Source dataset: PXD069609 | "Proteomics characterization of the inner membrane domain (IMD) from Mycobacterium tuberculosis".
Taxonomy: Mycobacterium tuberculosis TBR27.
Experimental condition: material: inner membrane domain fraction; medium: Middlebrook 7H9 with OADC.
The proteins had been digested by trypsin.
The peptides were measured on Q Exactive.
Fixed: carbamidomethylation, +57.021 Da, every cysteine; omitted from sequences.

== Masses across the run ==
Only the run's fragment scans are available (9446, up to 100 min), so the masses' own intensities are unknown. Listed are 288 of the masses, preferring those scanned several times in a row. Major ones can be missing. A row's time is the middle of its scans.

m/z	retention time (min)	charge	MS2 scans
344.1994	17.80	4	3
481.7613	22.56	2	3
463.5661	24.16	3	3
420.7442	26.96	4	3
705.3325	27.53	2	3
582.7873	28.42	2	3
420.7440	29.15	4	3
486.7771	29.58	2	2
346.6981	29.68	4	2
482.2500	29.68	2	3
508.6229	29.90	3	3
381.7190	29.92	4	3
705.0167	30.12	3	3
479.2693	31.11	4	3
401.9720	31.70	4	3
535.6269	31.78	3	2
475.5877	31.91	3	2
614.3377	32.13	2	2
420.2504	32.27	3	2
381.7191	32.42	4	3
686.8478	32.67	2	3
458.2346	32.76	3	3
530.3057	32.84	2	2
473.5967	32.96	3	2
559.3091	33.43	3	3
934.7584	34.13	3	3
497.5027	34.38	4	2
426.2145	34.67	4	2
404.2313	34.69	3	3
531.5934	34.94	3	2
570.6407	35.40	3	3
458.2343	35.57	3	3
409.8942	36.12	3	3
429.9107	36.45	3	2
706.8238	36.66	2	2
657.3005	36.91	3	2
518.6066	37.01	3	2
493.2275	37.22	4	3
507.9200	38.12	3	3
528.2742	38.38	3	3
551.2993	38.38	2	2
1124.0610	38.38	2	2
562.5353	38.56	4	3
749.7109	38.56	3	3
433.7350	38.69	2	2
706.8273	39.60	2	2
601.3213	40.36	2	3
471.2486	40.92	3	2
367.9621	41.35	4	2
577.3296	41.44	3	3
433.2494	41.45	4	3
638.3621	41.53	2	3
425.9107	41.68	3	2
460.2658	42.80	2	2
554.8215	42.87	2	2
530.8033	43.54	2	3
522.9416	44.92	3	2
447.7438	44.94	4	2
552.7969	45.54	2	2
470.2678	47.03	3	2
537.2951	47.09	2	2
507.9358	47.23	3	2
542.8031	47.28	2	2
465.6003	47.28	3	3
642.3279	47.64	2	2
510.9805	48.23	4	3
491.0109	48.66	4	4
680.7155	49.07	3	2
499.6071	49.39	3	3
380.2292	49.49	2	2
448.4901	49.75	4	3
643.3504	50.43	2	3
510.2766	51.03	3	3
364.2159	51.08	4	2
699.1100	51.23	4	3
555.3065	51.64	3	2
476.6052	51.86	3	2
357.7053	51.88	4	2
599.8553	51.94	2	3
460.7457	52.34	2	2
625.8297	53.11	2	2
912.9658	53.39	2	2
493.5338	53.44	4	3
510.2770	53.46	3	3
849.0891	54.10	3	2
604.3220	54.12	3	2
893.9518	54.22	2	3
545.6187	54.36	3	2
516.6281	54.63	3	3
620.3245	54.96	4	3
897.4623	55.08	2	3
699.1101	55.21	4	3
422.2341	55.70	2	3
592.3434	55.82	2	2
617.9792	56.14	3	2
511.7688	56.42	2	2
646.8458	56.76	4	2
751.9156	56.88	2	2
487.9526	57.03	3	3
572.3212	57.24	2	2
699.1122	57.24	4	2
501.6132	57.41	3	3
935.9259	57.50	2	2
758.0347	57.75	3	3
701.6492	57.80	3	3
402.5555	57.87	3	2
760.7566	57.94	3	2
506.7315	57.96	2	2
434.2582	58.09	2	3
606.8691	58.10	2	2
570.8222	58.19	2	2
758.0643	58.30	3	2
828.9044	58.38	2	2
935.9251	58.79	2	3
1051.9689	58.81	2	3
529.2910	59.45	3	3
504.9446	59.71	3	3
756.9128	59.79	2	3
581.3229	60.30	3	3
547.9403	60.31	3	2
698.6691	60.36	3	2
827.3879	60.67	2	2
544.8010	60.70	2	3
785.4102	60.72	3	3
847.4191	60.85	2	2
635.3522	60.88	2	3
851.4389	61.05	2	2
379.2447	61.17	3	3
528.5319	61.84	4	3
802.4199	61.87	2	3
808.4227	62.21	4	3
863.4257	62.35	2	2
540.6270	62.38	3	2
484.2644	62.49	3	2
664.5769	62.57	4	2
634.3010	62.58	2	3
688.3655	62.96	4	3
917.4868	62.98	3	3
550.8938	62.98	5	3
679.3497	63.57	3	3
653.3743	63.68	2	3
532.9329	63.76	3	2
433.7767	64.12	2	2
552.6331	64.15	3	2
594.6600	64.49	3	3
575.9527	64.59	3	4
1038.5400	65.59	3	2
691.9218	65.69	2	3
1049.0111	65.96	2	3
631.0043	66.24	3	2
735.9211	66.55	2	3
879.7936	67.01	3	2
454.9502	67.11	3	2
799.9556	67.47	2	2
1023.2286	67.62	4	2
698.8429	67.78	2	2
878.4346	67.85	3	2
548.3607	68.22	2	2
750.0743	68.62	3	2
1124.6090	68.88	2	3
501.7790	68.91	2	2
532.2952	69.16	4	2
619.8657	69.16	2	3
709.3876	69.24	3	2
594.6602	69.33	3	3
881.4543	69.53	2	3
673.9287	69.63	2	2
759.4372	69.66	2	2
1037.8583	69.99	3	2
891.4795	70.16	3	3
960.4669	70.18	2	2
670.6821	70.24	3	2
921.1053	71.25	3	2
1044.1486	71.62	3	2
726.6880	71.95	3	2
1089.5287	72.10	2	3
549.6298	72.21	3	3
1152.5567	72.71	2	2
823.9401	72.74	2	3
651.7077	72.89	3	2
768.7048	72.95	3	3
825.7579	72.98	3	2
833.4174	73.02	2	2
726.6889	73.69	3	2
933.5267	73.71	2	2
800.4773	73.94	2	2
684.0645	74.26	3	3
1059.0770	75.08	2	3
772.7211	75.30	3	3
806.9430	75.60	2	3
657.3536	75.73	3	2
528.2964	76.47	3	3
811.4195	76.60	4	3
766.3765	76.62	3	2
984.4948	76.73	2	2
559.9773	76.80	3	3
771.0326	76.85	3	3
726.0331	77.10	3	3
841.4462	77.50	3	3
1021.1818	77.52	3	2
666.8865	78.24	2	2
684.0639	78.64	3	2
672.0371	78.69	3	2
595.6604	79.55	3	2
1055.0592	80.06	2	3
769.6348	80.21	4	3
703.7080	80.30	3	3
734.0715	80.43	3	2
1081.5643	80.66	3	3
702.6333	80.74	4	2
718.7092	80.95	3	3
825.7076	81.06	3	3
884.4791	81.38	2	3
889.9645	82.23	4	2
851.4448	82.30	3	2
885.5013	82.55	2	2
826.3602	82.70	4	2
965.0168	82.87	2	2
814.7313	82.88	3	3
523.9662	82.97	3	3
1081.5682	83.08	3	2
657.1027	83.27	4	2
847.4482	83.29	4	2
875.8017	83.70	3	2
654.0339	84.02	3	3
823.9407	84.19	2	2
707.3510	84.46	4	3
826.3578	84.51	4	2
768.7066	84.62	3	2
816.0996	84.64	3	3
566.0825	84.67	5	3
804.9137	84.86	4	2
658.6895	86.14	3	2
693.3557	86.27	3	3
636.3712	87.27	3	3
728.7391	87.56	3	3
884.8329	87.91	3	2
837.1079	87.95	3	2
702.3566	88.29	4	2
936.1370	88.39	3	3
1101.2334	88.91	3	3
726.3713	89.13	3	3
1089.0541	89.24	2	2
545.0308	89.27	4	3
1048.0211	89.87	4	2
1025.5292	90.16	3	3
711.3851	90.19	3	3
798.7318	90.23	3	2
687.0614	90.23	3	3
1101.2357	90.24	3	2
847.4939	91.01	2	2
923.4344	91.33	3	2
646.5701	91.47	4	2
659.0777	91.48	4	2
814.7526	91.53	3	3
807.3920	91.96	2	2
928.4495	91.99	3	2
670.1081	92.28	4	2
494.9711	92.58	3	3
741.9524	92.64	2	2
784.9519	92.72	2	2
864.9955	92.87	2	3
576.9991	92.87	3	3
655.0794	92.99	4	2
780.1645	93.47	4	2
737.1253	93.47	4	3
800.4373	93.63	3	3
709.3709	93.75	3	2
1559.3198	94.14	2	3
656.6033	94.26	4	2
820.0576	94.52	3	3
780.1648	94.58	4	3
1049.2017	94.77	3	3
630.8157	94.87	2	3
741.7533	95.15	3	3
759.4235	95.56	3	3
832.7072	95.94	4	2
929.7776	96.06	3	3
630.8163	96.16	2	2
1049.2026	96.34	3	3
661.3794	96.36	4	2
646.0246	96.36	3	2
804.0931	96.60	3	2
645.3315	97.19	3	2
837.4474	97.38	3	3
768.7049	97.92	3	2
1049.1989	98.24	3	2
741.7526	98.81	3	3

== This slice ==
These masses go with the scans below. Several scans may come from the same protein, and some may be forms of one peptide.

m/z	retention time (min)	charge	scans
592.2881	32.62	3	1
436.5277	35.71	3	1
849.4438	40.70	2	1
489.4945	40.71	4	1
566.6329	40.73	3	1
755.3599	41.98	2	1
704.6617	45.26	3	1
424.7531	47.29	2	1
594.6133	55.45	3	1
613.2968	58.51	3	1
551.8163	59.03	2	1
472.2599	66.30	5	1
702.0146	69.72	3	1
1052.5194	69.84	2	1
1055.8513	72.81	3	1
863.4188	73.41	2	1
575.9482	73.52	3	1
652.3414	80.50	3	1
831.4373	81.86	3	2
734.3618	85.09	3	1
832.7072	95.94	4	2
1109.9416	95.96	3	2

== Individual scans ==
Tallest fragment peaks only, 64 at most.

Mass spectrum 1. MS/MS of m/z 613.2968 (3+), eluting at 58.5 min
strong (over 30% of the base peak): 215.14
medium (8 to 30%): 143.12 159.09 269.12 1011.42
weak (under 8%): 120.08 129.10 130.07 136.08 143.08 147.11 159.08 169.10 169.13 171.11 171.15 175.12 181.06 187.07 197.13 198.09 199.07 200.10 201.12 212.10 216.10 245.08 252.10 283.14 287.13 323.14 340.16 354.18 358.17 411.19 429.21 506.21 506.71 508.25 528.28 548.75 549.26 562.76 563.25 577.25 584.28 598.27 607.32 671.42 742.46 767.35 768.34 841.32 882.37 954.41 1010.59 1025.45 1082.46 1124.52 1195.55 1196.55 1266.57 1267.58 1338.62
Marked peaks: y2 +PV at 215.14, b2 +GL at 171.11, b5 +AEH at 508.25, b6 +V at 607.32, b7 +C at 767.35, b8 +D at 882.37, b9 +E at 1011.42, b9^2 at 506.21, b10 +L at 1124.52, b10^2 at 562.76, b11 +A at 1195.55, b11^2 at 598.27, b12 +A at 1266.57, y2-H2O at 197.13, b15-NH3^2 at 768.34, a2 at 143.12, internal AA at 143.08, internal SA at 159.08, internal AP at 169.10, internal QS-H2O at 198.09, internal AQ at 200.10, internal QS at 216.10, internal DE at 245.08, internal AQS-H2O at 269.12, internal AQS at 287.13, internal DEL at 358.17, b9^2 iso1 at 506.71, b10^2 iso1 at 563.25, b11 iso1 at 1196.55, b12 iso1 at 1267.58
Top hit: GLAEHVCDELAAAQSAPV (99%)

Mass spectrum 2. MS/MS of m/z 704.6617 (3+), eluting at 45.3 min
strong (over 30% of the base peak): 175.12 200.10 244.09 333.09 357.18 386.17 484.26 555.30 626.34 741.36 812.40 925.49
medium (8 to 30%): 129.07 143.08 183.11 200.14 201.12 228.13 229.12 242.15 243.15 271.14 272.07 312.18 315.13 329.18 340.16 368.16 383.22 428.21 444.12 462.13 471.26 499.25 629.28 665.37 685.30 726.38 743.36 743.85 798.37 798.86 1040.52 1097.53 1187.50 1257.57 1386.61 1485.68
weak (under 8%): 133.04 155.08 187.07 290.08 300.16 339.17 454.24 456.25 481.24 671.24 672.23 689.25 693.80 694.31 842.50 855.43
Marked peaks: y1 +R at 175.12, y2 +H at 312.18, y3 +A at 383.22, y4 +T at 484.26, y5 +A at 555.30, y6 +A at 626.34, y7 +D at 741.36, y8 +A at 812.40, y9 +I at 925.49, y10 +D at 1040.52, y11 +G at 1097.53, y12 +C at 1257.57, y12^2 at 629.28, y13 +E at 1386.61, y13^2 at 693.80, y14 +V at 1485.68, b2 +AA at 143.08, b3 +G at 200.10, b4 +A at 271.14, b5 +D at 386.17, b6 +I at 499.25, b8 +QV at 726.38, b9 +E at 855.43, b12 +CGD at 1187.50, y9-H2O^2 at 454.24, y15-H2O^2 at 798.37, y15-NH3^2 at 798.86, b5-H2O at 368.16, b6-H2O at 481.24, a4 at 243.15, a6 at 471.26, internal AG at 129.07, internal AD at 187.07, internal QV-CO at 200.14, internal DI-CO at 201.12, internal QV at 228.13, internal DI at 229.12, internal IQ at 242.15, internal GAD at 244.09, internal EC-H2O at 272.07, internal EC at 290.08, internal ADI at 300.16, internal AGAD at 315.13, internal CGD at 333.09, internal DIQ at 357.18, internal ADIQ at 428.21, internal DIQV at 456.25, internal ECGD at 462.13, immonium C(cam) at 133.04, y13^2 iso1 at 694.31
Top hit: AAGADIQVECGDIADAATAHR (99%)

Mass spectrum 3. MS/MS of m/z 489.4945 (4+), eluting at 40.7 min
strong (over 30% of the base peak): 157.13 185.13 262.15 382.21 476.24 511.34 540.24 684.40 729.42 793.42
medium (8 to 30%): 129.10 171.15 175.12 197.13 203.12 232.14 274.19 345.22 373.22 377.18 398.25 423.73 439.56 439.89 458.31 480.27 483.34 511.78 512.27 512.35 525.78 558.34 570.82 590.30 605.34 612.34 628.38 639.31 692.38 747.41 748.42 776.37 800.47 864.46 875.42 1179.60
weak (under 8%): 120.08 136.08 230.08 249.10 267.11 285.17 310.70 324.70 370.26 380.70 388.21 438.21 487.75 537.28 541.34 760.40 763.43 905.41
Marked peaks: y1 +R at 175.12, y2 +S at 262.15, y3 +D at 377.18, y4 +Y at 540.24, y5 +V at 639.31, y6 +H at 776.37, y7 +E at 905.41, b2 +RQ at 285.17, b3 +L at 398.25, b4 +L at 511.34, b5^2 +H at 324.70, b6 +D at 763.43, b6^2 at 382.21, b8^2 +MG at 476.24, b9^2 +V at 525.78, b10 +E at 1179.60, b10^2 at 590.30, b11^3 +H at 439.56, a3 at 370.26, a4 at 483.34, internal EH-H2O at 249.10, internal EH at 267.11, immonium Y at 136.08, b11^3 iso1 at 439.89
Top hit: RQLLHDMGVEHVYDSR (99%)

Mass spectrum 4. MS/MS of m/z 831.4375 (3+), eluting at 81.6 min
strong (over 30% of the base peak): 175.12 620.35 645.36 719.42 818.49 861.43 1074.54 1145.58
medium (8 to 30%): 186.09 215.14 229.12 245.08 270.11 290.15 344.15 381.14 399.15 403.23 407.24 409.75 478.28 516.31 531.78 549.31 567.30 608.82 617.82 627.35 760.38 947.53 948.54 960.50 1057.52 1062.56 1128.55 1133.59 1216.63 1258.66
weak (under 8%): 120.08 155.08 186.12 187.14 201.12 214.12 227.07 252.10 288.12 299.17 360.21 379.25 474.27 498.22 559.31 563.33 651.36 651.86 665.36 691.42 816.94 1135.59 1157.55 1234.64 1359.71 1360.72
Marked peaks: y1 +R at 175.12, y2 +D at 290.15, y3 +I at 403.23, y4 +L at 516.31, y5 +E at 645.36, y6 +D at 760.38, y7 +T at 861.43, y8 +V at 960.50, y9 +N at 1074.54, y10 +A at 1145.58, y11 +L at 1258.66, y12 +T at 1359.71, b4 at 407.24, b5 +A at 478.28, b6 +A at 549.31, b7 +A at 620.35, b8 +V at 719.42, b8^2 at 360.21, b9 +V at 818.49, b9^2 at 409.75, b10 +E at 947.53, b10^2 at 474.27, b11 +D at 1062.56, b11^2 at 531.78, b12 +A at 1133.59, b12^2 at 567.30, b13 +T at 1234.64, b13^2 at 617.82, y5-H2O at 627.35, y9-NH3 at 1057.52, y10-NH3 at 1128.55, b13-H2O at 1216.63, b13-H2O^2 at 608.82, b14-H2O^2 at 665.36, a4 at 379.25, a8 at 691.42, internal AN at 186.09, internal NV-CO at 186.12, internal TL-CO at 187.14, internal VT at 201.12, internal NV at 214.12, internal TL at 215.14, internal ED-H2O at 227.07, internal VE at 229.12, internal ED at 245.08, internal DAT-H2O at 270.11, internal DAT at 288.12, internal LAN at 299.17, internal VED at 344.15, b10 iso1 at 948.54, y12 iso1 at 1360.72
Top hit: GVLHAAAVVEDATLANVTDELIDR (99%)

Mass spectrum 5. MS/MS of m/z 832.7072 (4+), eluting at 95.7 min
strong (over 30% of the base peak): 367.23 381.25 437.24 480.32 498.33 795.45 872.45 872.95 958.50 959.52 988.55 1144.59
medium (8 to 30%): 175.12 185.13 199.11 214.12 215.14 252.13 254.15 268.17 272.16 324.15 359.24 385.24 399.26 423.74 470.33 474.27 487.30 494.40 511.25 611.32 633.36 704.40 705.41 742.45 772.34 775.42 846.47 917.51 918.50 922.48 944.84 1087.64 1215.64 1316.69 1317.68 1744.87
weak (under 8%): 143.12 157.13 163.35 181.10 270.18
Marked peaks: y1 +R at 175.12, y3 +LA at 359.24, y4 +D at 474.27, y5 +H at 611.32, y7 +AL at 795.45, y8 +Y at 958.50, y9 +W at 1144.59, y10 +A at 1215.64, y11 +T at 1316.69, y16^2 at 872.45, b2 +LA at 185.13, b4 +VT at 385.24, b5 +L at 498.33, b4-H2O at 367.23, b5-H2O at 480.32, a2 at 157.13, a5 at 470.33, internal PT-H2O at 181.10, internal PT at 199.11, internal AAA at 214.12, internal TL at 215.14, internal AVT-H2O at 254.15, internal PVA at 268.17, internal AVT at 272.16, internal PPE at 324.15, internal LPVA at 381.25, internal LPPE at 437.24, internal PPELPV at 633.36, y16^2 iso1 at 872.95
Top hit: LAVTLPPELPVAAAAAVPTASATAWYALHDLAR (90%)

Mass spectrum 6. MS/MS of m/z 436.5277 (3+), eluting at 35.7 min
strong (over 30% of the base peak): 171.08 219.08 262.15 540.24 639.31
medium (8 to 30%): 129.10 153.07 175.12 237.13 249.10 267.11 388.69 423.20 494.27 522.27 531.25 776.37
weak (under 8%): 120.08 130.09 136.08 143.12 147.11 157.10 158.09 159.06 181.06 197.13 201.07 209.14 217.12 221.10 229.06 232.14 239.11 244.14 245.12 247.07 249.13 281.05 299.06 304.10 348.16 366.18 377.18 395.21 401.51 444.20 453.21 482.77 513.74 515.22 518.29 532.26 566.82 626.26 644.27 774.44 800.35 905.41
Relative to scan 3, this peptide measures about 647.39 Da lighter. The peaks in common include that scan's y1, y2, y3, y4, y5, y6 and y7.
Marked peaks: y1 +R at 175.12, y2 +S at 262.15, y3 +D at 377.18, y4 +Y at 540.24, y5 +V at 639.31, y6 +H at 776.37, y6^2 at 388.69, y7 +E at 905.41, y7^2 at 453.21, y9^2 +GV at 531.25, b2 +DM at 247.07, b3 +G at 304.10, y1-NH3 at 158.09, y2-H2O at 244.14, y2-NH3 at 245.12, y7-H2O^2 at 444.20, b2-H2O at 229.06, a2 at 219.08, internal GV-CO at 129.10, internal GV at 157.10, internal HV-CO at 209.14, internal HV at 237.13, internal EH-CO at 239.11, internal EH-H2O at 249.10, internal EH at 267.11, internal VEH-H2O at 348.16, internal VEH at 366.18, internal GVEH at 423.20, internal HVYD at 515.22, immonium Y at 136.08
Top hit: DMGVEHVYDSR (99%)

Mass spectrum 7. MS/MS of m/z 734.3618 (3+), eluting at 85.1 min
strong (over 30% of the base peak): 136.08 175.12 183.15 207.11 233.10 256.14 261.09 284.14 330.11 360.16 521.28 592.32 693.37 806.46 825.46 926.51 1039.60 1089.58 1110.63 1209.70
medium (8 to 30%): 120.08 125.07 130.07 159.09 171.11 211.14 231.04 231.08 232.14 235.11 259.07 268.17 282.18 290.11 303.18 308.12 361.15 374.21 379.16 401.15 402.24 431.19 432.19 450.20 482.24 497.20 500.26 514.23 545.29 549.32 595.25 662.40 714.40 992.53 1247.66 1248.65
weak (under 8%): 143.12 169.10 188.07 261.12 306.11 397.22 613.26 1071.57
Marked peaks: y1 +R at 175.12, y2 +Q at 303.18, y3 +A at 374.21, y4 +F at 521.28, y5 +A at 592.32, y6 +T at 693.37, y7 +L at 806.46, y8 +W at 992.53, y9 +P at 1089.58, y9^2 at 545.29, y11 +GT at 1247.66, b2 +AY at 235.11, b4 +SG at 379.16, b6 +YA at 613.26, y9-H2O at 1071.57, b4-H2O at 361.15, b6-H2O at 595.25, a2 at 207.11, internal AP at 169.10, internal PI-CO at 183.15, internal PI at 211.14, internal PW-CO at 256.14, internal API at 282.18, internal PW at 284.14, internal MGT at 290.11, internal YSG at 308.12, internal PWL at 397.22, internal PIMGT at 500.26, immonium F at 120.08, immonium Y at 136.08, immonium W at 159.09, y11 iso1 at 1248.65
Top hit: AYSGYAPIMGTPWLTAFAQR (90%)

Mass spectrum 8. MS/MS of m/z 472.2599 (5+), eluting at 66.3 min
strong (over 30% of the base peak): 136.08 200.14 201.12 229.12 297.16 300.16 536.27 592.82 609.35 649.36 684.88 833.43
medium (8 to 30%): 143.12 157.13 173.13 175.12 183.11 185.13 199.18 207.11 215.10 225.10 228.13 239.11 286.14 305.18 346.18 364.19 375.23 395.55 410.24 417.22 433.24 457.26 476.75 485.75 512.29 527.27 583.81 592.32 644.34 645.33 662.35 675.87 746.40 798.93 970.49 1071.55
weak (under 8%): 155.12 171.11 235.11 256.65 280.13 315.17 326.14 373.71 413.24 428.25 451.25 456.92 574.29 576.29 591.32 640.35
Marked peaks: y1 +R at 175.12, y3 +TV at 375.23, y4 +H at 512.29, y4^2 at 256.65, y5 +P at 609.35, y5^2 at 305.18, y6 +H at 746.40, y6^2 at 373.71, y7 +S at 833.43, y7^2 at 417.22, y8 +H at 970.49, y8^2 at 485.75, y9 +T at 1071.55, y9^2 at 536.27, y10^2 +L at 592.82, y10^3 at 395.55, y11^2 +L at 649.36, y11^3 at 433.24, y12^2 +A at 684.88, y12^3 at 456.92, y14^2 +DL at 798.93, b2 +NL at 228.13, b3 +S at 315.17, b4 +L at 428.25, b5 +Y at 591.32, b6 +A at 662.35, y5-NH3 at 592.32, y8-H2O^2 at 476.75, y9-H2O^2 at 527.27, y10-H2O^2 at 583.81, y11-H2O^2 at 640.35, y12-H2O^2 at 675.87, b3-H2O at 297.16, b4-H2O at 410.24, b5-NH3 at 574.29, b6-H2O at 644.34, b6-NH3 at 645.33, a2 at 200.14, internal AV-CO at 143.12, internal LA-CO at 157.13, internal AV at 171.11, internal LS-CO at 173.13, internal LS-H2O at 183.11, internal LA at 185.13, internal LS at 201.12, internal YA-CO at 207.11, internal VD at 215.10, internal HS at 225.10, internal DL at 229.12, internal YA at 235.11, internal TH at 239.11, internal AVD at 286.14, internal DLA at 300.16, internal THS at 326.14, internal SLY-H2O at 346.18, internal SLY at 364.19, internal DLAL at 413.24, immonium Y at 136.08
Top hit: NLSLYAVDLALLTHSHPHTVR (99%)

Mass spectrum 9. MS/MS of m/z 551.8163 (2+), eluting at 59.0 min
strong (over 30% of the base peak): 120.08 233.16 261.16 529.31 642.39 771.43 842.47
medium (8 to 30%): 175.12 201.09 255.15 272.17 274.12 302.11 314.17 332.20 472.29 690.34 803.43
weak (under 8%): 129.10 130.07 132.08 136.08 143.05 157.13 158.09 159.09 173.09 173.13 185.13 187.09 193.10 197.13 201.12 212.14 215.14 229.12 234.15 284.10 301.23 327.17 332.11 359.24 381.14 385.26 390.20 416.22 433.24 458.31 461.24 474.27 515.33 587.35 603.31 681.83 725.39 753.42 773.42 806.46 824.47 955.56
Marked peaks: y1 +R at 175.12, y2 +P at 272.17, y3 +L at 385.26, y4 +S at 472.29, y5 +G at 529.31, y6 +L at 642.39, y7 +E at 771.43, y8 +A at 842.47, y9 +L at 955.56, b2 +FL at 261.16, b3 +A at 332.20, b4 +E at 461.24, y1-NH3 at 158.09, y2-NH3 at 255.15, y7-H2O at 753.42, y8-H2O at 824.47, a2 at 233.16, a4 at 433.24, internal LA-CO at 157.13, internal AE-CO at 173.09, internal SL-CO at 173.13, internal LA at 185.13, internal AE at 201.09, internal SL at 201.12, internal LAE at 314.17, immonium F at 120.08
Top hit: FLAELGSLPR (99%)
Apparently also in the isolation window: DWLSEDLAR (2+, m/z 552.77): b2 at 302.11, y3 at 359.24, y4 at 474.27, y5 at 603.31, y6 at 690.34, y7 at 803.43

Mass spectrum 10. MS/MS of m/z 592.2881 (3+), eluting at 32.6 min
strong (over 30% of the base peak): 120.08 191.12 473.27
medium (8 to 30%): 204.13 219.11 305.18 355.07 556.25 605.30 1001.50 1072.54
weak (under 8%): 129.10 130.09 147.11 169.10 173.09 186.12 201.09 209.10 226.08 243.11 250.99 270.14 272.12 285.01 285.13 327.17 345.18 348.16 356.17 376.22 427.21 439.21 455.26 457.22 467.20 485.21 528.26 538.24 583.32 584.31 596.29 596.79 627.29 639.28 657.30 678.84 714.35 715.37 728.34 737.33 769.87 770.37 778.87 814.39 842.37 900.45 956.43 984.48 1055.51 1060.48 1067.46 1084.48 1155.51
Marked peaks: y1 +K at 147.11, y2 +G at 204.13, y3 +T at 305.18, y4 +A at 376.22, y5 +P at 473.27, y7 +NQ at 715.37, y9 +GQ at 900.45, y10 +T at 1001.50, y11 +A at 1072.54, y12^2 +H at 605.30, y13^2 +F at 678.84, y14^2 +A at 714.35, y15^2 +E at 778.87, y16^2 +A at 814.39, b2 +FA at 219.11, b3 +E at 348.16, b10 at 1060.48, y1-H2O at 129.10, y1-NH3 at 130.09, y2-H2O at 186.12, y5-H2O at 455.26, y6-H2O at 583.32, y6-NH3 at 584.31, y10-NH3 at 984.48, y11-NH3 at 1055.51, y11-NH3^2 at 528.26, y12-NH3^2 at 596.79, y15-H2O^2 at 769.87, y15-NH3^2 at 770.37, a2 at 191.12, internal PA at 169.10, internal AT at 173.09, internal AE at 201.09, internal HA at 209.10, internal QN at 243.11, internal PAT at 270.14, internal AEA at 272.12, internal FH at 285.13, internal PATG at 327.17, internal AFH at 356.17, internal AFHA at 427.21, internal FHAT at 457.22, internal EAFH at 485.21, immonium F at 120.08
Top hit: FAEAFHATGQNQPATGK (99%)

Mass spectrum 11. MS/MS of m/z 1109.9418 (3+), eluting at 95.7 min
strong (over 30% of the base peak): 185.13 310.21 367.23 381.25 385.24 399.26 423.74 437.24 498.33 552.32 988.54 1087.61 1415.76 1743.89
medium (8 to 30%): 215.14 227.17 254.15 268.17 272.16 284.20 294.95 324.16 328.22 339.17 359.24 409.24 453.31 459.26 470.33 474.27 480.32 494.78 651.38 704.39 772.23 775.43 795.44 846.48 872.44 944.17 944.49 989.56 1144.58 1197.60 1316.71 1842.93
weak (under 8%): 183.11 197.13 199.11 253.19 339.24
Same neutral mass as scan 5, in a different charge state and at about the same time. Shared peaks include scan 5's b2, b4, b5, y3, y4, y7, y9 and y16^2.
Marked peaks: y3 +LAR at 359.24, y4 +D at 474.27, y7 +ALH at 795.44, y9 +WY at 1144.58, y16 at 1743.89, y16^2 at 872.44, y17 +V at 1842.93, y24^2 at 1197.60, y28^2 at 1415.76, b2 +LA at 185.13, b3 +V at 284.20, b4 +T at 385.24, b5 +L at 498.33, b4-H2O at 367.23, b5-H2O at 480.32, a5 at 470.33, internal PV at 197.13, internal PT at 199.11, internal TL at 215.14, internal AVT-H2O at 254.15, internal PVA at 268.17, internal AVT at 272.16, internal LPV at 310.21, internal PPE at 324.16, internal LPVA at 381.25, internal TLPP at 409.24, internal LPPE at 437.24
Top hit: LAVTLPPELPVAAAAAVPTASATAWYALHDLAR (90%)

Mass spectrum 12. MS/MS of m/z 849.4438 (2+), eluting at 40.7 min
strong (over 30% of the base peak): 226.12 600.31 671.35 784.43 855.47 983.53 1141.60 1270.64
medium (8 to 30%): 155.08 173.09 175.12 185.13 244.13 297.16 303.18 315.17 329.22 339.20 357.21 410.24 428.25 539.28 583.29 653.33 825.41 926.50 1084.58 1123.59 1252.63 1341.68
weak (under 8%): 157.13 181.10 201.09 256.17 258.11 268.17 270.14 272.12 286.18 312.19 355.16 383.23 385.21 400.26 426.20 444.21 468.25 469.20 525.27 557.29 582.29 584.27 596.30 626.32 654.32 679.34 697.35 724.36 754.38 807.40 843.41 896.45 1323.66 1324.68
Marked peaks: y1 +R at 175.12, y3 +GA at 303.18, y6 +PAE at 600.31, y7 +A at 671.35, y8 +I at 784.43, y9 +A at 855.47, y10 +A at 926.50, y11 +G at 983.53, y12 +T at 1084.58, y13 +G at 1141.60, y14 +E at 1270.64, y15 +A at 1341.68, b2 +AT at 173.09, b3 +A at 244.13, b4 +L at 357.21, b5 +A at 428.25, b6 +E at 557.29, b10 at 843.41, y6-NH3 at 583.29, y7-NH3 at 654.32, y13-H2O at 1123.59, y14-H2O at 1252.63, y15-H2O at 1323.66, b2-H2O at 155.08, b3-H2O at 226.12, b4-H2O at 339.20, b5-H2O at 410.24, b6-H2O at 539.28, b7-H2O at 596.30, b8-H2O at 697.35, b9-H2O at 754.38, b10-H2O at 825.41, b11-H2O at 896.45, a4 at 329.22, a5 at 400.26, internal AL-CO at 157.13, internal AL at 185.13, internal AE at 201.09, internal ALA at 256.17, internal AEG at 258.11, internal TAL-H2O at 268.17, internal TAL at 286.18, internal PAEG at 355.16, internal ALAE at 385.21, internal PAEGA at 426.20, y15-H2O iso1 at 1324.68
Top hit: ATALAEGTGAAIAPAEGAR (99%)

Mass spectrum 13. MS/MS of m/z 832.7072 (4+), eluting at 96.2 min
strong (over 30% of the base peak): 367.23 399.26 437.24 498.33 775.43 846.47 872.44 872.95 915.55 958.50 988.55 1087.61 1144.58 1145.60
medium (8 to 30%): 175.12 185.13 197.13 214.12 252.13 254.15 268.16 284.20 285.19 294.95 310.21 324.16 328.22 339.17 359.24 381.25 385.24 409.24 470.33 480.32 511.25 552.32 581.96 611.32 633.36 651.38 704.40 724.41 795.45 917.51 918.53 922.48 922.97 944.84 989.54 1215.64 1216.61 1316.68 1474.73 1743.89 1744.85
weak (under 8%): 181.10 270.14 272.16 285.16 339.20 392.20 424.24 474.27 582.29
Same precursor as scan 5. Shared peaks include that scan's y3, y4, y5, y7, y8, y9, y11 and y16^2.
Marked peaks: y1 +R at 175.12, y3 +LA at 359.24, y4 +D at 474.27, y5 +H at 611.32, y6 +L at 724.41, y7 +A at 795.45, y8 +Y at 958.50, y9 +W at 1144.58, y11 +TA at 1316.68, y13 +SA at 1474.73, y16 +PTA at 1743.89, y16^2 at 872.44, y16^3 at 581.96, b2 +LA at 185.13, b3 +V at 284.20, b4 +T at 385.24, b5 +L at 498.33, b4-H2O at 367.23, b5-H2O at 480.32, a5 at 470.33, internal AAA at 214.12, internal PTA-H2O at 252.13, internal AVT-H2O at 254.15, internal PVA at 268.16, internal PTA at 270.14, internal AVT at 272.16, internal AAAA at 285.16, internal LPV at 310.21, internal PPE at 324.16, internal PVAA at 339.20, internal LPVA at 381.25, internal TLPP at 409.24, internal LPPE at 437.24, internal PPELPV at 633.36, y16^3 iso1 at 582.29, y16^2 iso1 at 872.95, y9 iso1 at 1145.60
Top hit: LAVTLPPELPVAAAAAVPTASATAWYALHDLAR (99%)

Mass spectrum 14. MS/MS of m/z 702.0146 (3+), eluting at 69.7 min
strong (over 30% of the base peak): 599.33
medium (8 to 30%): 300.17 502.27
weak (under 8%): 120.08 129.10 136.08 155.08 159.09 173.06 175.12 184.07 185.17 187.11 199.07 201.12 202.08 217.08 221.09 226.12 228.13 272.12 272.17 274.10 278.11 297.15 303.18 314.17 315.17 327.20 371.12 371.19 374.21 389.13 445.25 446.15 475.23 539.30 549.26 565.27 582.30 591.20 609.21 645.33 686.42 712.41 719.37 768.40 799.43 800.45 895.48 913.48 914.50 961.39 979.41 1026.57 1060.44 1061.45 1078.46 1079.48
Marked peaks: y1 +R at 175.12, y2 +Q at 303.18, y3 +A at 374.21, y4 +A at 445.25, y5 +G at 502.27, y6 +P at 599.33, y6^2 at 300.17, y7 +L at 712.41, y9 +NS at 913.48, y10 +L at 1026.57, b2 +GD at 173.06, b3 +T at 274.10, b4 +D at 389.13, b5 +G at 446.15, b6 +Y at 609.21, b10 at 979.41, b11 +V at 1078.46, y6-NH3 at 582.30, y9-H2O at 895.48, b4-H2O at 371.12, b6-H2O at 591.20, b10-H2O at 961.39, internal PG at 155.08, internal NS-H2O at 184.07, internal DT-H2O at 199.07, internal SL at 201.12, internal NS at 202.08, internal DT at 217.08, internal GY at 221.09, internal PGA at 226.12, internal LN at 228.13, internal GVD at 272.12, internal GYG at 278.11, internal PGAA at 297.15, internal VDV at 314.17, internal LNS at 315.17, internal VLN at 327.20, internal GVDV at 371.19, immonium Y at 136.08, y9 iso1 at 914.50, b11 iso1 at 1079.48
Top hit: GDTDGYGVDVVLNSLPGAAQR (99%)

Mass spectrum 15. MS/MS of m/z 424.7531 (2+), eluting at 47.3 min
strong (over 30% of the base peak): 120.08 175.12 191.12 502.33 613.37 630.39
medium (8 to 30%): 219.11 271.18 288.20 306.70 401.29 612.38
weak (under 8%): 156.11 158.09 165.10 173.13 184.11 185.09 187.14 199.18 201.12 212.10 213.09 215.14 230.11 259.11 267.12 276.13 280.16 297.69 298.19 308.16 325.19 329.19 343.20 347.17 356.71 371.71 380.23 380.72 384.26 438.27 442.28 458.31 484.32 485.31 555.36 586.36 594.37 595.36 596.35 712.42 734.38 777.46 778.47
Marked peaks: y1 +R at 175.12, y2 +L at 288.20, y3 +L at 401.29, y4 +T at 502.33, y5 +Q at 630.39, y6 +F at 777.46, b2 +AF at 219.11, b3 +Q at 347.17, y1-NH3 at 158.09, y2-NH3 at 271.18, y3-NH3 at 384.26, y4-H2O at 484.32, y4-NH3 at 485.31, y5-H2O at 612.38, y5-NH3 at 613.37, y5-H2O^2 at 306.70, y6-H2O^2 at 380.23, y6-NH3^2 at 380.72, a2 at 191.12, internal TL-CO at 187.14, internal QT-H2O at 212.10, internal TL at 215.14, internal QT at 230.11, internal FQ at 276.13, internal QTL-H2O at 325.19, internal QTL at 343.20, immonium F at 120.08, y6 iso1 at 778.47
Top hit: AFQTLLR (99%)

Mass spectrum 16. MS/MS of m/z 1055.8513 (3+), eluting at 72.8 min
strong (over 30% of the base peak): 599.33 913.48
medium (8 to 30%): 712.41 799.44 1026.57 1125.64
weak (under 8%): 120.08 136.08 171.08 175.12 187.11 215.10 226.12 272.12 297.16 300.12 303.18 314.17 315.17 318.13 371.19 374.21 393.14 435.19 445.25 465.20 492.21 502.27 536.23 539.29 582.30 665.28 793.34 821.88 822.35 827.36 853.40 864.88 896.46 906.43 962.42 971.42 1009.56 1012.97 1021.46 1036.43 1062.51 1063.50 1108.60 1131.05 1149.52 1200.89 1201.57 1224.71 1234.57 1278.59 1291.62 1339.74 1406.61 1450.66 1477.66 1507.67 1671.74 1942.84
Relative to scan 14, this peptide measures about 1061.51 Da heavier. Recurring here: that scan's y2, y3, y4, y5, y6, y7, y9 and y10. Moved by the same mass: that scan's b2 to 1234.57 (b11 here), b4 to 1450.66 (b13 here), b5 to 1507.67 (b14 here).
Marked peaks: y1 +R at 175.12, y2 +Q at 303.18, y3 +A at 374.21, y4 +A at 445.25, y5 +G at 502.27, y6 +P at 599.33, y7 +L at 712.41, y8 +S at 799.44, y9 +N at 913.48, y10 +L at 1026.57, y11 +V at 1125.64, y12 +V at 1224.71, y13 +D at 1339.74, b3 +STE at 318.13, b4 +F at 465.20, b5 +A at 536.23, b6 +E at 665.28, b7 +Q at 793.34, b8 +I at 906.43, b9 +R at 1062.51, b11 +GD at 1234.57, b13 +TD at 1450.66, b14 +G at 1507.67, b18^2 at 971.42, y6-NH3 at 582.30, y9-NH3 at 896.46, y10-NH3 at 1009.56, y11-NH3 at 1108.60, b2-H2O at 171.08, b3-H2O at 300.12, b15-NH3^2 at 827.36, b18-H2O^2 at 962.42, internal VD-CO at 187.11, internal VD at 215.10, internal PGA at 226.12, internal GVD at 272.12, internal PGAA at 297.16, internal VDV at 314.17, internal LNS at 315.17, internal EQI at 371.19, internal DGYG at 393.14, internal YGVD at 435.19, immonium F at 120.08, immonium Y at 136.08
Top hit: STEFAEQIRGDTDGYGVDVVLNSLPGAAQR (99%)

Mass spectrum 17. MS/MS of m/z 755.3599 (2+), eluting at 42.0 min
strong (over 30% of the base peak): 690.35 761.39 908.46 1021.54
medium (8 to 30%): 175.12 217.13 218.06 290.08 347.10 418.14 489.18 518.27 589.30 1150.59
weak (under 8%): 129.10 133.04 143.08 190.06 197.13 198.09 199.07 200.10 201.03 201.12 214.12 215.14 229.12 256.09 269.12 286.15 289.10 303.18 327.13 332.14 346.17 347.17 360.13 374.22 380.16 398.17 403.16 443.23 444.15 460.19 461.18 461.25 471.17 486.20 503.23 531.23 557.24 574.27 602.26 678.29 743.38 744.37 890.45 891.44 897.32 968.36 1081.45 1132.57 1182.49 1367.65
Marked peaks: y1 +R at 175.12, y2 +Q at 303.18, y3 +A at 374.22, y4 +S at 461.25, y5 +G at 518.27, y6 +A at 589.30, y7 +T at 690.35, y8 +A at 761.39, y9 +F at 908.46, y10 +I at 1021.54, y11 +E at 1150.59, y13 +GC at 1367.65, b2 +AA at 143.08, b3 +G at 200.10, b4 +C at 360.13, b5 +E at 489.18, b6 +I at 602.26, y2-NH3 at 286.15, y8-H2O at 743.38, y8-NH3 at 744.37, y9-H2O at 890.45, y11-H2O at 1132.57, b5-H2O at 471.17, a4 at 332.14, a5 at 461.18, a6 at 574.27, internal GC-CO at 190.06, internal GC at 218.06, internal AGC at 289.10, internal CE at 290.08, internal GCE at 347.10, internal CEI at 403.16, internal AGCE at 418.14, internal GCEI at 460.19, immonium C(cam) at 133.04
Top hit: AAGCEIFATAGSAQR (99%)

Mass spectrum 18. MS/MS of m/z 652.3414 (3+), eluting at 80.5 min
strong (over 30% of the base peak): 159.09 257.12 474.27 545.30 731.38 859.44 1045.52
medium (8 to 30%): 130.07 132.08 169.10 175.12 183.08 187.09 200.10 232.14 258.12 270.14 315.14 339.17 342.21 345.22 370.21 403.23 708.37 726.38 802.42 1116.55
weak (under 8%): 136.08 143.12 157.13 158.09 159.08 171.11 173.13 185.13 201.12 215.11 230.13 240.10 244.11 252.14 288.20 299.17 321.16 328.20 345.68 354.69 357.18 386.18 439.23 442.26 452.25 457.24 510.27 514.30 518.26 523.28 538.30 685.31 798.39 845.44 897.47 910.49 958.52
Marked peaks: y1 +R at 175.12, y2 +G at 232.14, y3 +I at 345.22, y4 +E at 474.27, y5 +A at 545.30, y6 +W at 731.38, y7 +A at 802.42, y8 +G at 859.44, y9 +W at 1045.52, y10 +A at 1116.55, b2 +AQ at 200.10, b3 +G at 257.12, b4 +L at 370.21, b6 +PA at 538.30, b8 +TS at 726.38, b10 +IA at 910.49, y1-NH3 at 158.09, y2-NH3 at 215.11, y3-NH3 at 328.20, y4-NH3 at 457.24, b2-NH3 at 183.08, b3-NH3 at 240.10, b8-H2O at 708.37, a4 at 342.21, internal GL-CO at 143.12, internal IA-CO at 157.13, internal PA at 169.10, internal GL at 171.11, internal SI-CO at 173.13, internal IA at 185.13, internal SI at 201.12, internal AW-CO at 230.13, internal WG at 244.11, internal PAT-H2O at 252.14, internal AW at 258.12, internal PAT at 270.14, internal QGL at 299.17, internal AWG at 315.14, internal PATS at 357.18, internal AWGA at 386.18, immonium W at 159.09
Top hit: AQGLPATSIAWGAWAEIGR (99%)

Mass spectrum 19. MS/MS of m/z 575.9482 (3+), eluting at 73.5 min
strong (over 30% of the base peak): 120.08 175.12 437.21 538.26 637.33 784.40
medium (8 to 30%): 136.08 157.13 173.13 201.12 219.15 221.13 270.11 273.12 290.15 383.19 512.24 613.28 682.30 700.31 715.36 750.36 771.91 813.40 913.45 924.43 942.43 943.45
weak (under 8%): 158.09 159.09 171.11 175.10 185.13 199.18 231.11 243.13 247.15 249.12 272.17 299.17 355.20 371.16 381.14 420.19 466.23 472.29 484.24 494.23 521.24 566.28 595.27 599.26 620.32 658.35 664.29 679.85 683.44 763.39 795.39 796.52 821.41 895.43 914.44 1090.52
Marked peaks: y1 +R at 175.12, y2 +D at 290.15, y3 +F at 437.21, y4 +T at 538.26, y5 +V at 637.33, y6 +F at 784.40, b4 at 371.16, b5 +L at 484.24, b6 +E at 613.28, b7 +S at 700.31, b8 +L at 813.40, y1-NH3 at 158.09, y2-NH3 at 273.12, y3-NH3 at 420.19, y4-NH3 at 521.24, y7-H2O at 895.43, b5-H2O at 466.23, b6-H2O at 595.27, b7-H2O at 682.30, b8-H2O at 795.39, b9-H2O at 924.43, a2 at 171.11, internal SL-CO at 173.13, internal SL at 201.12, internal FV-CO at 219.15, internal TF-CO at 221.13, internal TF-H2O at 231.11, internal LE at 243.13, internal FV at 247.15, internal TF at 249.12, internal PGD at 270.11, internal PGDL at 383.19, internal PGDLE at 512.24, internal PGDLES at 599.26, immonium F at 120.08
Top hit: TPGDLESLEFVTFDR (99%)

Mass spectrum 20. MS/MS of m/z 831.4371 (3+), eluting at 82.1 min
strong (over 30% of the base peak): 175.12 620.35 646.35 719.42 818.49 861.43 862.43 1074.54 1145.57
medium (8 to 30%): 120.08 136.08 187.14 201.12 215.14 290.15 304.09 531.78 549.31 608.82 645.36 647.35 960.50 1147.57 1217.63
Same precursor as scan 4. The peaks in common include scan 4's b11^2, y1, y2, y5, y7, y8, y9 and y10.
Marked peaks: y1 +R at 175.12, y2 +D at 290.15, y5 +ELI at 645.36, y7 +TD at 861.43, y8 +V at 960.50, y9 +N at 1074.54, y10 +A at 1145.57, b6 at 549.31, b7 +A at 620.35, b8 +V at 719.42, b9 +V at 818.49, b11^2 +ED at 531.78, b13-H2O^2 at 608.82, internal TL-CO at 187.14, internal VT at 201.12, internal TL at 215.14, y7 iso1 at 862.43
Top hit: GVLHAAAVVEDATLANVTDELIDR (99%)

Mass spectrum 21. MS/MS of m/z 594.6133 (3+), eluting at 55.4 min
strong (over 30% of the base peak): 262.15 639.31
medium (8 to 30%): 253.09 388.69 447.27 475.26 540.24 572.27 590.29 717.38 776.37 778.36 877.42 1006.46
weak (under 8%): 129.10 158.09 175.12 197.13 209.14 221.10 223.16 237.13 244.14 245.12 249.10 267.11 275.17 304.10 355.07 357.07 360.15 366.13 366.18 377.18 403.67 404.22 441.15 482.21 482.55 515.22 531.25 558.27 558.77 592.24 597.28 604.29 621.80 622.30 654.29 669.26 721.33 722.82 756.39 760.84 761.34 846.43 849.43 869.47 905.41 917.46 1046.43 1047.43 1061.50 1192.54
Against scan 3, this peptide measures about 173.13 Da lighter. Shared peaks include scan 3's y1, y2, y3, y4, y5, y6 and y7. Shifted by that mass: scan 3's b6 to 590.29 (b5 here), b10 to 1006.46 (b9 here).
Marked peaks: y1 +R at 175.12, y2 +S at 262.15, y3 +D at 377.18, y4 +Y at 540.24, y5 +V at 639.31, y6 +H at 776.37, y6^2 at 388.69, y7 +E at 905.41, y9 +GV at 1061.50, y9^2 at 531.25, y10 +M at 1192.54, y11^2 +D at 654.29, y12^2 +H at 722.82, y12^3 at 482.21, b4 at 475.26, b5 +D at 590.29, b6 +M at 721.33, b7 +G at 778.36, b8 +V at 877.42, b9 +E at 1006.46, b10^2 +H at 572.27, b11^2 +V at 621.80, b13^2 +YD at 760.84, y1-NH3 at 158.09, y2-H2O at 244.14, y2-NH3 at 245.12, y3-NH3 at 360.15, a2 at 197.13, a4 at 447.27, a8 at 849.43, internal HV-CO at 209.14, internal HV at 237.13, internal EH-H2O at 249.10, internal HD at 253.09, internal EH at 267.11, internal DMG at 304.10, internal YDS at 366.13, internal LHD at 366.18, internal HDMG at 441.15, internal HVYD at 515.22, y12^3 iso1 at 482.55, b11^2 iso1 at 622.30
Top hit: [-17.0265]-QLLHDMGVEHVYDSR (99%)

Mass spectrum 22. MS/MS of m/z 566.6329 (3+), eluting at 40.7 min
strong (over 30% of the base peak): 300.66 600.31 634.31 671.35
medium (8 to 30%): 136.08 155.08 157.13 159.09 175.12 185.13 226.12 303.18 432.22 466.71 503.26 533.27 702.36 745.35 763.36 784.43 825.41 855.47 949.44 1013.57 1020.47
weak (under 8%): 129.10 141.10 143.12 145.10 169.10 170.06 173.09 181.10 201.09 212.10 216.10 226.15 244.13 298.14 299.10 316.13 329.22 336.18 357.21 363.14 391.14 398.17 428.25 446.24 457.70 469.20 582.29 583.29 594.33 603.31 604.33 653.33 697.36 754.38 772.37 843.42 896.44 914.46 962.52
Same neutral mass as scan 12, at another charge and at about the same time. The peaks in common include scan 12's b5, b10, y1, y3, y6, y7, y8 and y9.
Marked peaks: y1 +R at 175.12, y3 +GA at 303.18, y4 +E at 432.22, y5 +A at 503.26, y6 +P at 600.31, y6^2 at 300.66, y7 +A at 671.35, y7^2 at 336.18, y8 +I at 784.43, y9 +A at 855.47, b2 +AT at 173.09, b3 +A at 244.13, b4 +L at 357.21, b5 +A at 428.25, b10 at 843.42, b11 +A at 914.46, y6-NH3 at 583.29, b2-H2O at 155.08, b3-H2O at 226.12, b8-H2O at 697.36, b9-H2O at 754.38, b10-H2O at 825.41, b11-H2O at 896.44, a2 at 145.10, a4 at 329.22, internal AP-CO at 141.10, internal AL-CO at 157.13, internal AP at 169.10, internal AL at 185.13, internal AE at 201.09, internal GTG at 216.10, internal PAE at 298.14
Top hit: ATALAEGTGAAIAPAEGAR (99%)

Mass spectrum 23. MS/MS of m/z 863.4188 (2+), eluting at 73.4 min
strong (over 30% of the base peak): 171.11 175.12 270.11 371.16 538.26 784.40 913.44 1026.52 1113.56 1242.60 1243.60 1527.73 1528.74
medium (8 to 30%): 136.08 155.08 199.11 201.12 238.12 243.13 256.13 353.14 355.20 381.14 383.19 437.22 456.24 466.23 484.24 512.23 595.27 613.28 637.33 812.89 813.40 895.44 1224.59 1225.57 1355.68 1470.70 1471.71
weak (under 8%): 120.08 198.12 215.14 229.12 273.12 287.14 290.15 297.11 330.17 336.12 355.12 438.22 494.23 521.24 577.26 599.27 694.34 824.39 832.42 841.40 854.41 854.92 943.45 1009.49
The same neutral mass as scan 19, at another charge and at about the same time. Shared peaks include that scan's b6, b8, y1, y2, y3, y4, y5 and y6.
Marked peaks: y1 +R at 175.12, y2 +D at 290.15, y3 +F at 437.22, y4 +T at 538.26, y5 +V at 637.33, y6 +F at 784.40, y7 +E at 913.44, y8 +L at 1026.52, y9 +S at 1113.56, y10 +E at 1242.60, y11 +L at 1355.68, y12 +D at 1470.70, y13 +G at 1527.73, y14^2 +P at 812.89, b2 +TP at 199.11, b3 +G at 256.13, b4 +D at 371.16, b5 +L at 484.24, b6 +E at 613.28, b8 +SL at 813.40, y2-NH3 at 273.12, y4-NH3 at 521.24, y8-NH3 at 1009.49, y10-H2O at 1224.59, y10-NH3 at 1225.57, b3-H2O at 238.12, b4-H2O at 353.14, b5-H2O at 466.23, b6-H2O at 595.27, a2 at 171.11, a5 at 456.24, parent-H2O^2 at 854.41, internal PG at 155.08, internal SL at 201.12, internal LE-CO at 215.14, internal DL at 229.12, internal LE at 243.13, internal PGD at 270.11, internal LES at 330.17, internal PGDL at 383.19, internal PGDLE at 512.23, internal PGDLES at 599.27, immonium F at 120.08, y3 iso1 at 438.22, parent-H2O^2 iso1 at 854.92, y10 iso1 at 1243.60, y12 iso1 at 1471.71, y13 iso1 at 1528.74
Top hit: TPGDLESLEFVTFDR (99%)

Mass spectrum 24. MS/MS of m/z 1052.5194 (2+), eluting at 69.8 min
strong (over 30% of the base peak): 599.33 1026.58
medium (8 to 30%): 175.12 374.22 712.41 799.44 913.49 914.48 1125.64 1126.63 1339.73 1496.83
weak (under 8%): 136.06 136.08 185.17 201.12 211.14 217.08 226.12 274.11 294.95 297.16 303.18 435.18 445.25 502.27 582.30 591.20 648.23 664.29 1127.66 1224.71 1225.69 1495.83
The same neutral mass as scan 14, at another charge and at about the same time. Shared peaks include that scan's y2, y3, y4, y5, y6, y7, y9 and y10.
Marked peaks: y1 +R at 175.12, y2 +Q at 303.18, y3 +A at 374.22, y4 +A at 445.25, y5 +G at 502.27, y6 +P at 599.33, y7 +L at 712.41, y8 +S at 799.44, y9 +N at 913.49, y10 +L at 1026.58, y11 +V at 1125.64, y12 +V at 1224.71, y13 +D at 1339.73, y15 +GV at 1495.83, b3 +GDT at 274.11, y6-NH3 at 582.30, b6-H2O at 591.20, b7-H2O at 648.23, internal SL at 201.12, internal LP at 211.14, internal DT at 217.08, internal PGA at 226.12, internal PGAA at 297.16, internal YGVD at 435.18, immonium Y at 136.08, y9 iso1 at 914.48, y11 iso1 at 1126.63
Top hit: GDTDGYGVDVVLNSLPGAAQR (99%)

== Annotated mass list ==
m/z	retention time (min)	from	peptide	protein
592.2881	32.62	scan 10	FAEAFHATGQNQPATGK	msl3
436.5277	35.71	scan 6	DMGVEHVYDSR	msl3
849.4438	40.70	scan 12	ATALAEGTGAAIAPAEGAR	msl3
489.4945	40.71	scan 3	RQLLHDMGVEHVYDSR	msl3
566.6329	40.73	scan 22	ATALAEGTGAAIAPAEGAR	msl3
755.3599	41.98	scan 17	AAGCEIFATAGSAQR	msl3
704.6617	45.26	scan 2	AAGADIQVECGDIADAATAHR	msl3
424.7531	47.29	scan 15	AFQTLLR	msl3
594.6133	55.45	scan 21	[-17.0265]-QLLHDMGVEHVYDSR	msl3
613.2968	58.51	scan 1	GLAEHVCDELAAAQSAPV	msl3
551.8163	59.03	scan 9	FLAELGSLPR	msl3
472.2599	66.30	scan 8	NLSLYAVDLALLTHSHPHTVR	msl3
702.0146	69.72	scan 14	GDTDGYGVDVVLNSLPGAAQR	msl3
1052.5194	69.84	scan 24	GDTDGYGVDVVLNSLPGAAQR	msl3
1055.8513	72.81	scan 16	STEFAEQIRGDTDGYGVDVVLNSLPGAAQR	msl3
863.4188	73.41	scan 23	TPGDLESLEFVTFDR	msl3
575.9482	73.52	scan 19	TPGDLESLEFVTFDR	msl3
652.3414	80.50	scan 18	AQGLPATSIAWGAWAEIGR	msl3
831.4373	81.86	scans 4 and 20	GVLHAAAVVEDATLANVTDELIDR	msl3
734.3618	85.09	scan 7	AYSGYAPIMGTPWLTAFAQR	msl3
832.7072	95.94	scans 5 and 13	LAVTLPPELPVAAAAAVPTASATAWYALHDLAR	msl3
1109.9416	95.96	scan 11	LAVTLPPELPVAAAAAVPTASATAWYALHDLAR	msl3

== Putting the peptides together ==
- Scans 1, 2, 3, 4, 5, 6, 7, 8, 9, 10, 11, 12, 13, 14, 15, 16, 17, 18, 19, 20, 21, 22, 23 and 24: 18 peptides of Mycolipanoate synthase (msl3, A0A089QRB9). These scans cover residues 1407-1421, 1503-1535, 1561-1621, 1655-1675, 1793-1813, 1827-1850, 1908-1952, 1956-1975, 1978-2004 and 2068-2085 of its 2085 residues.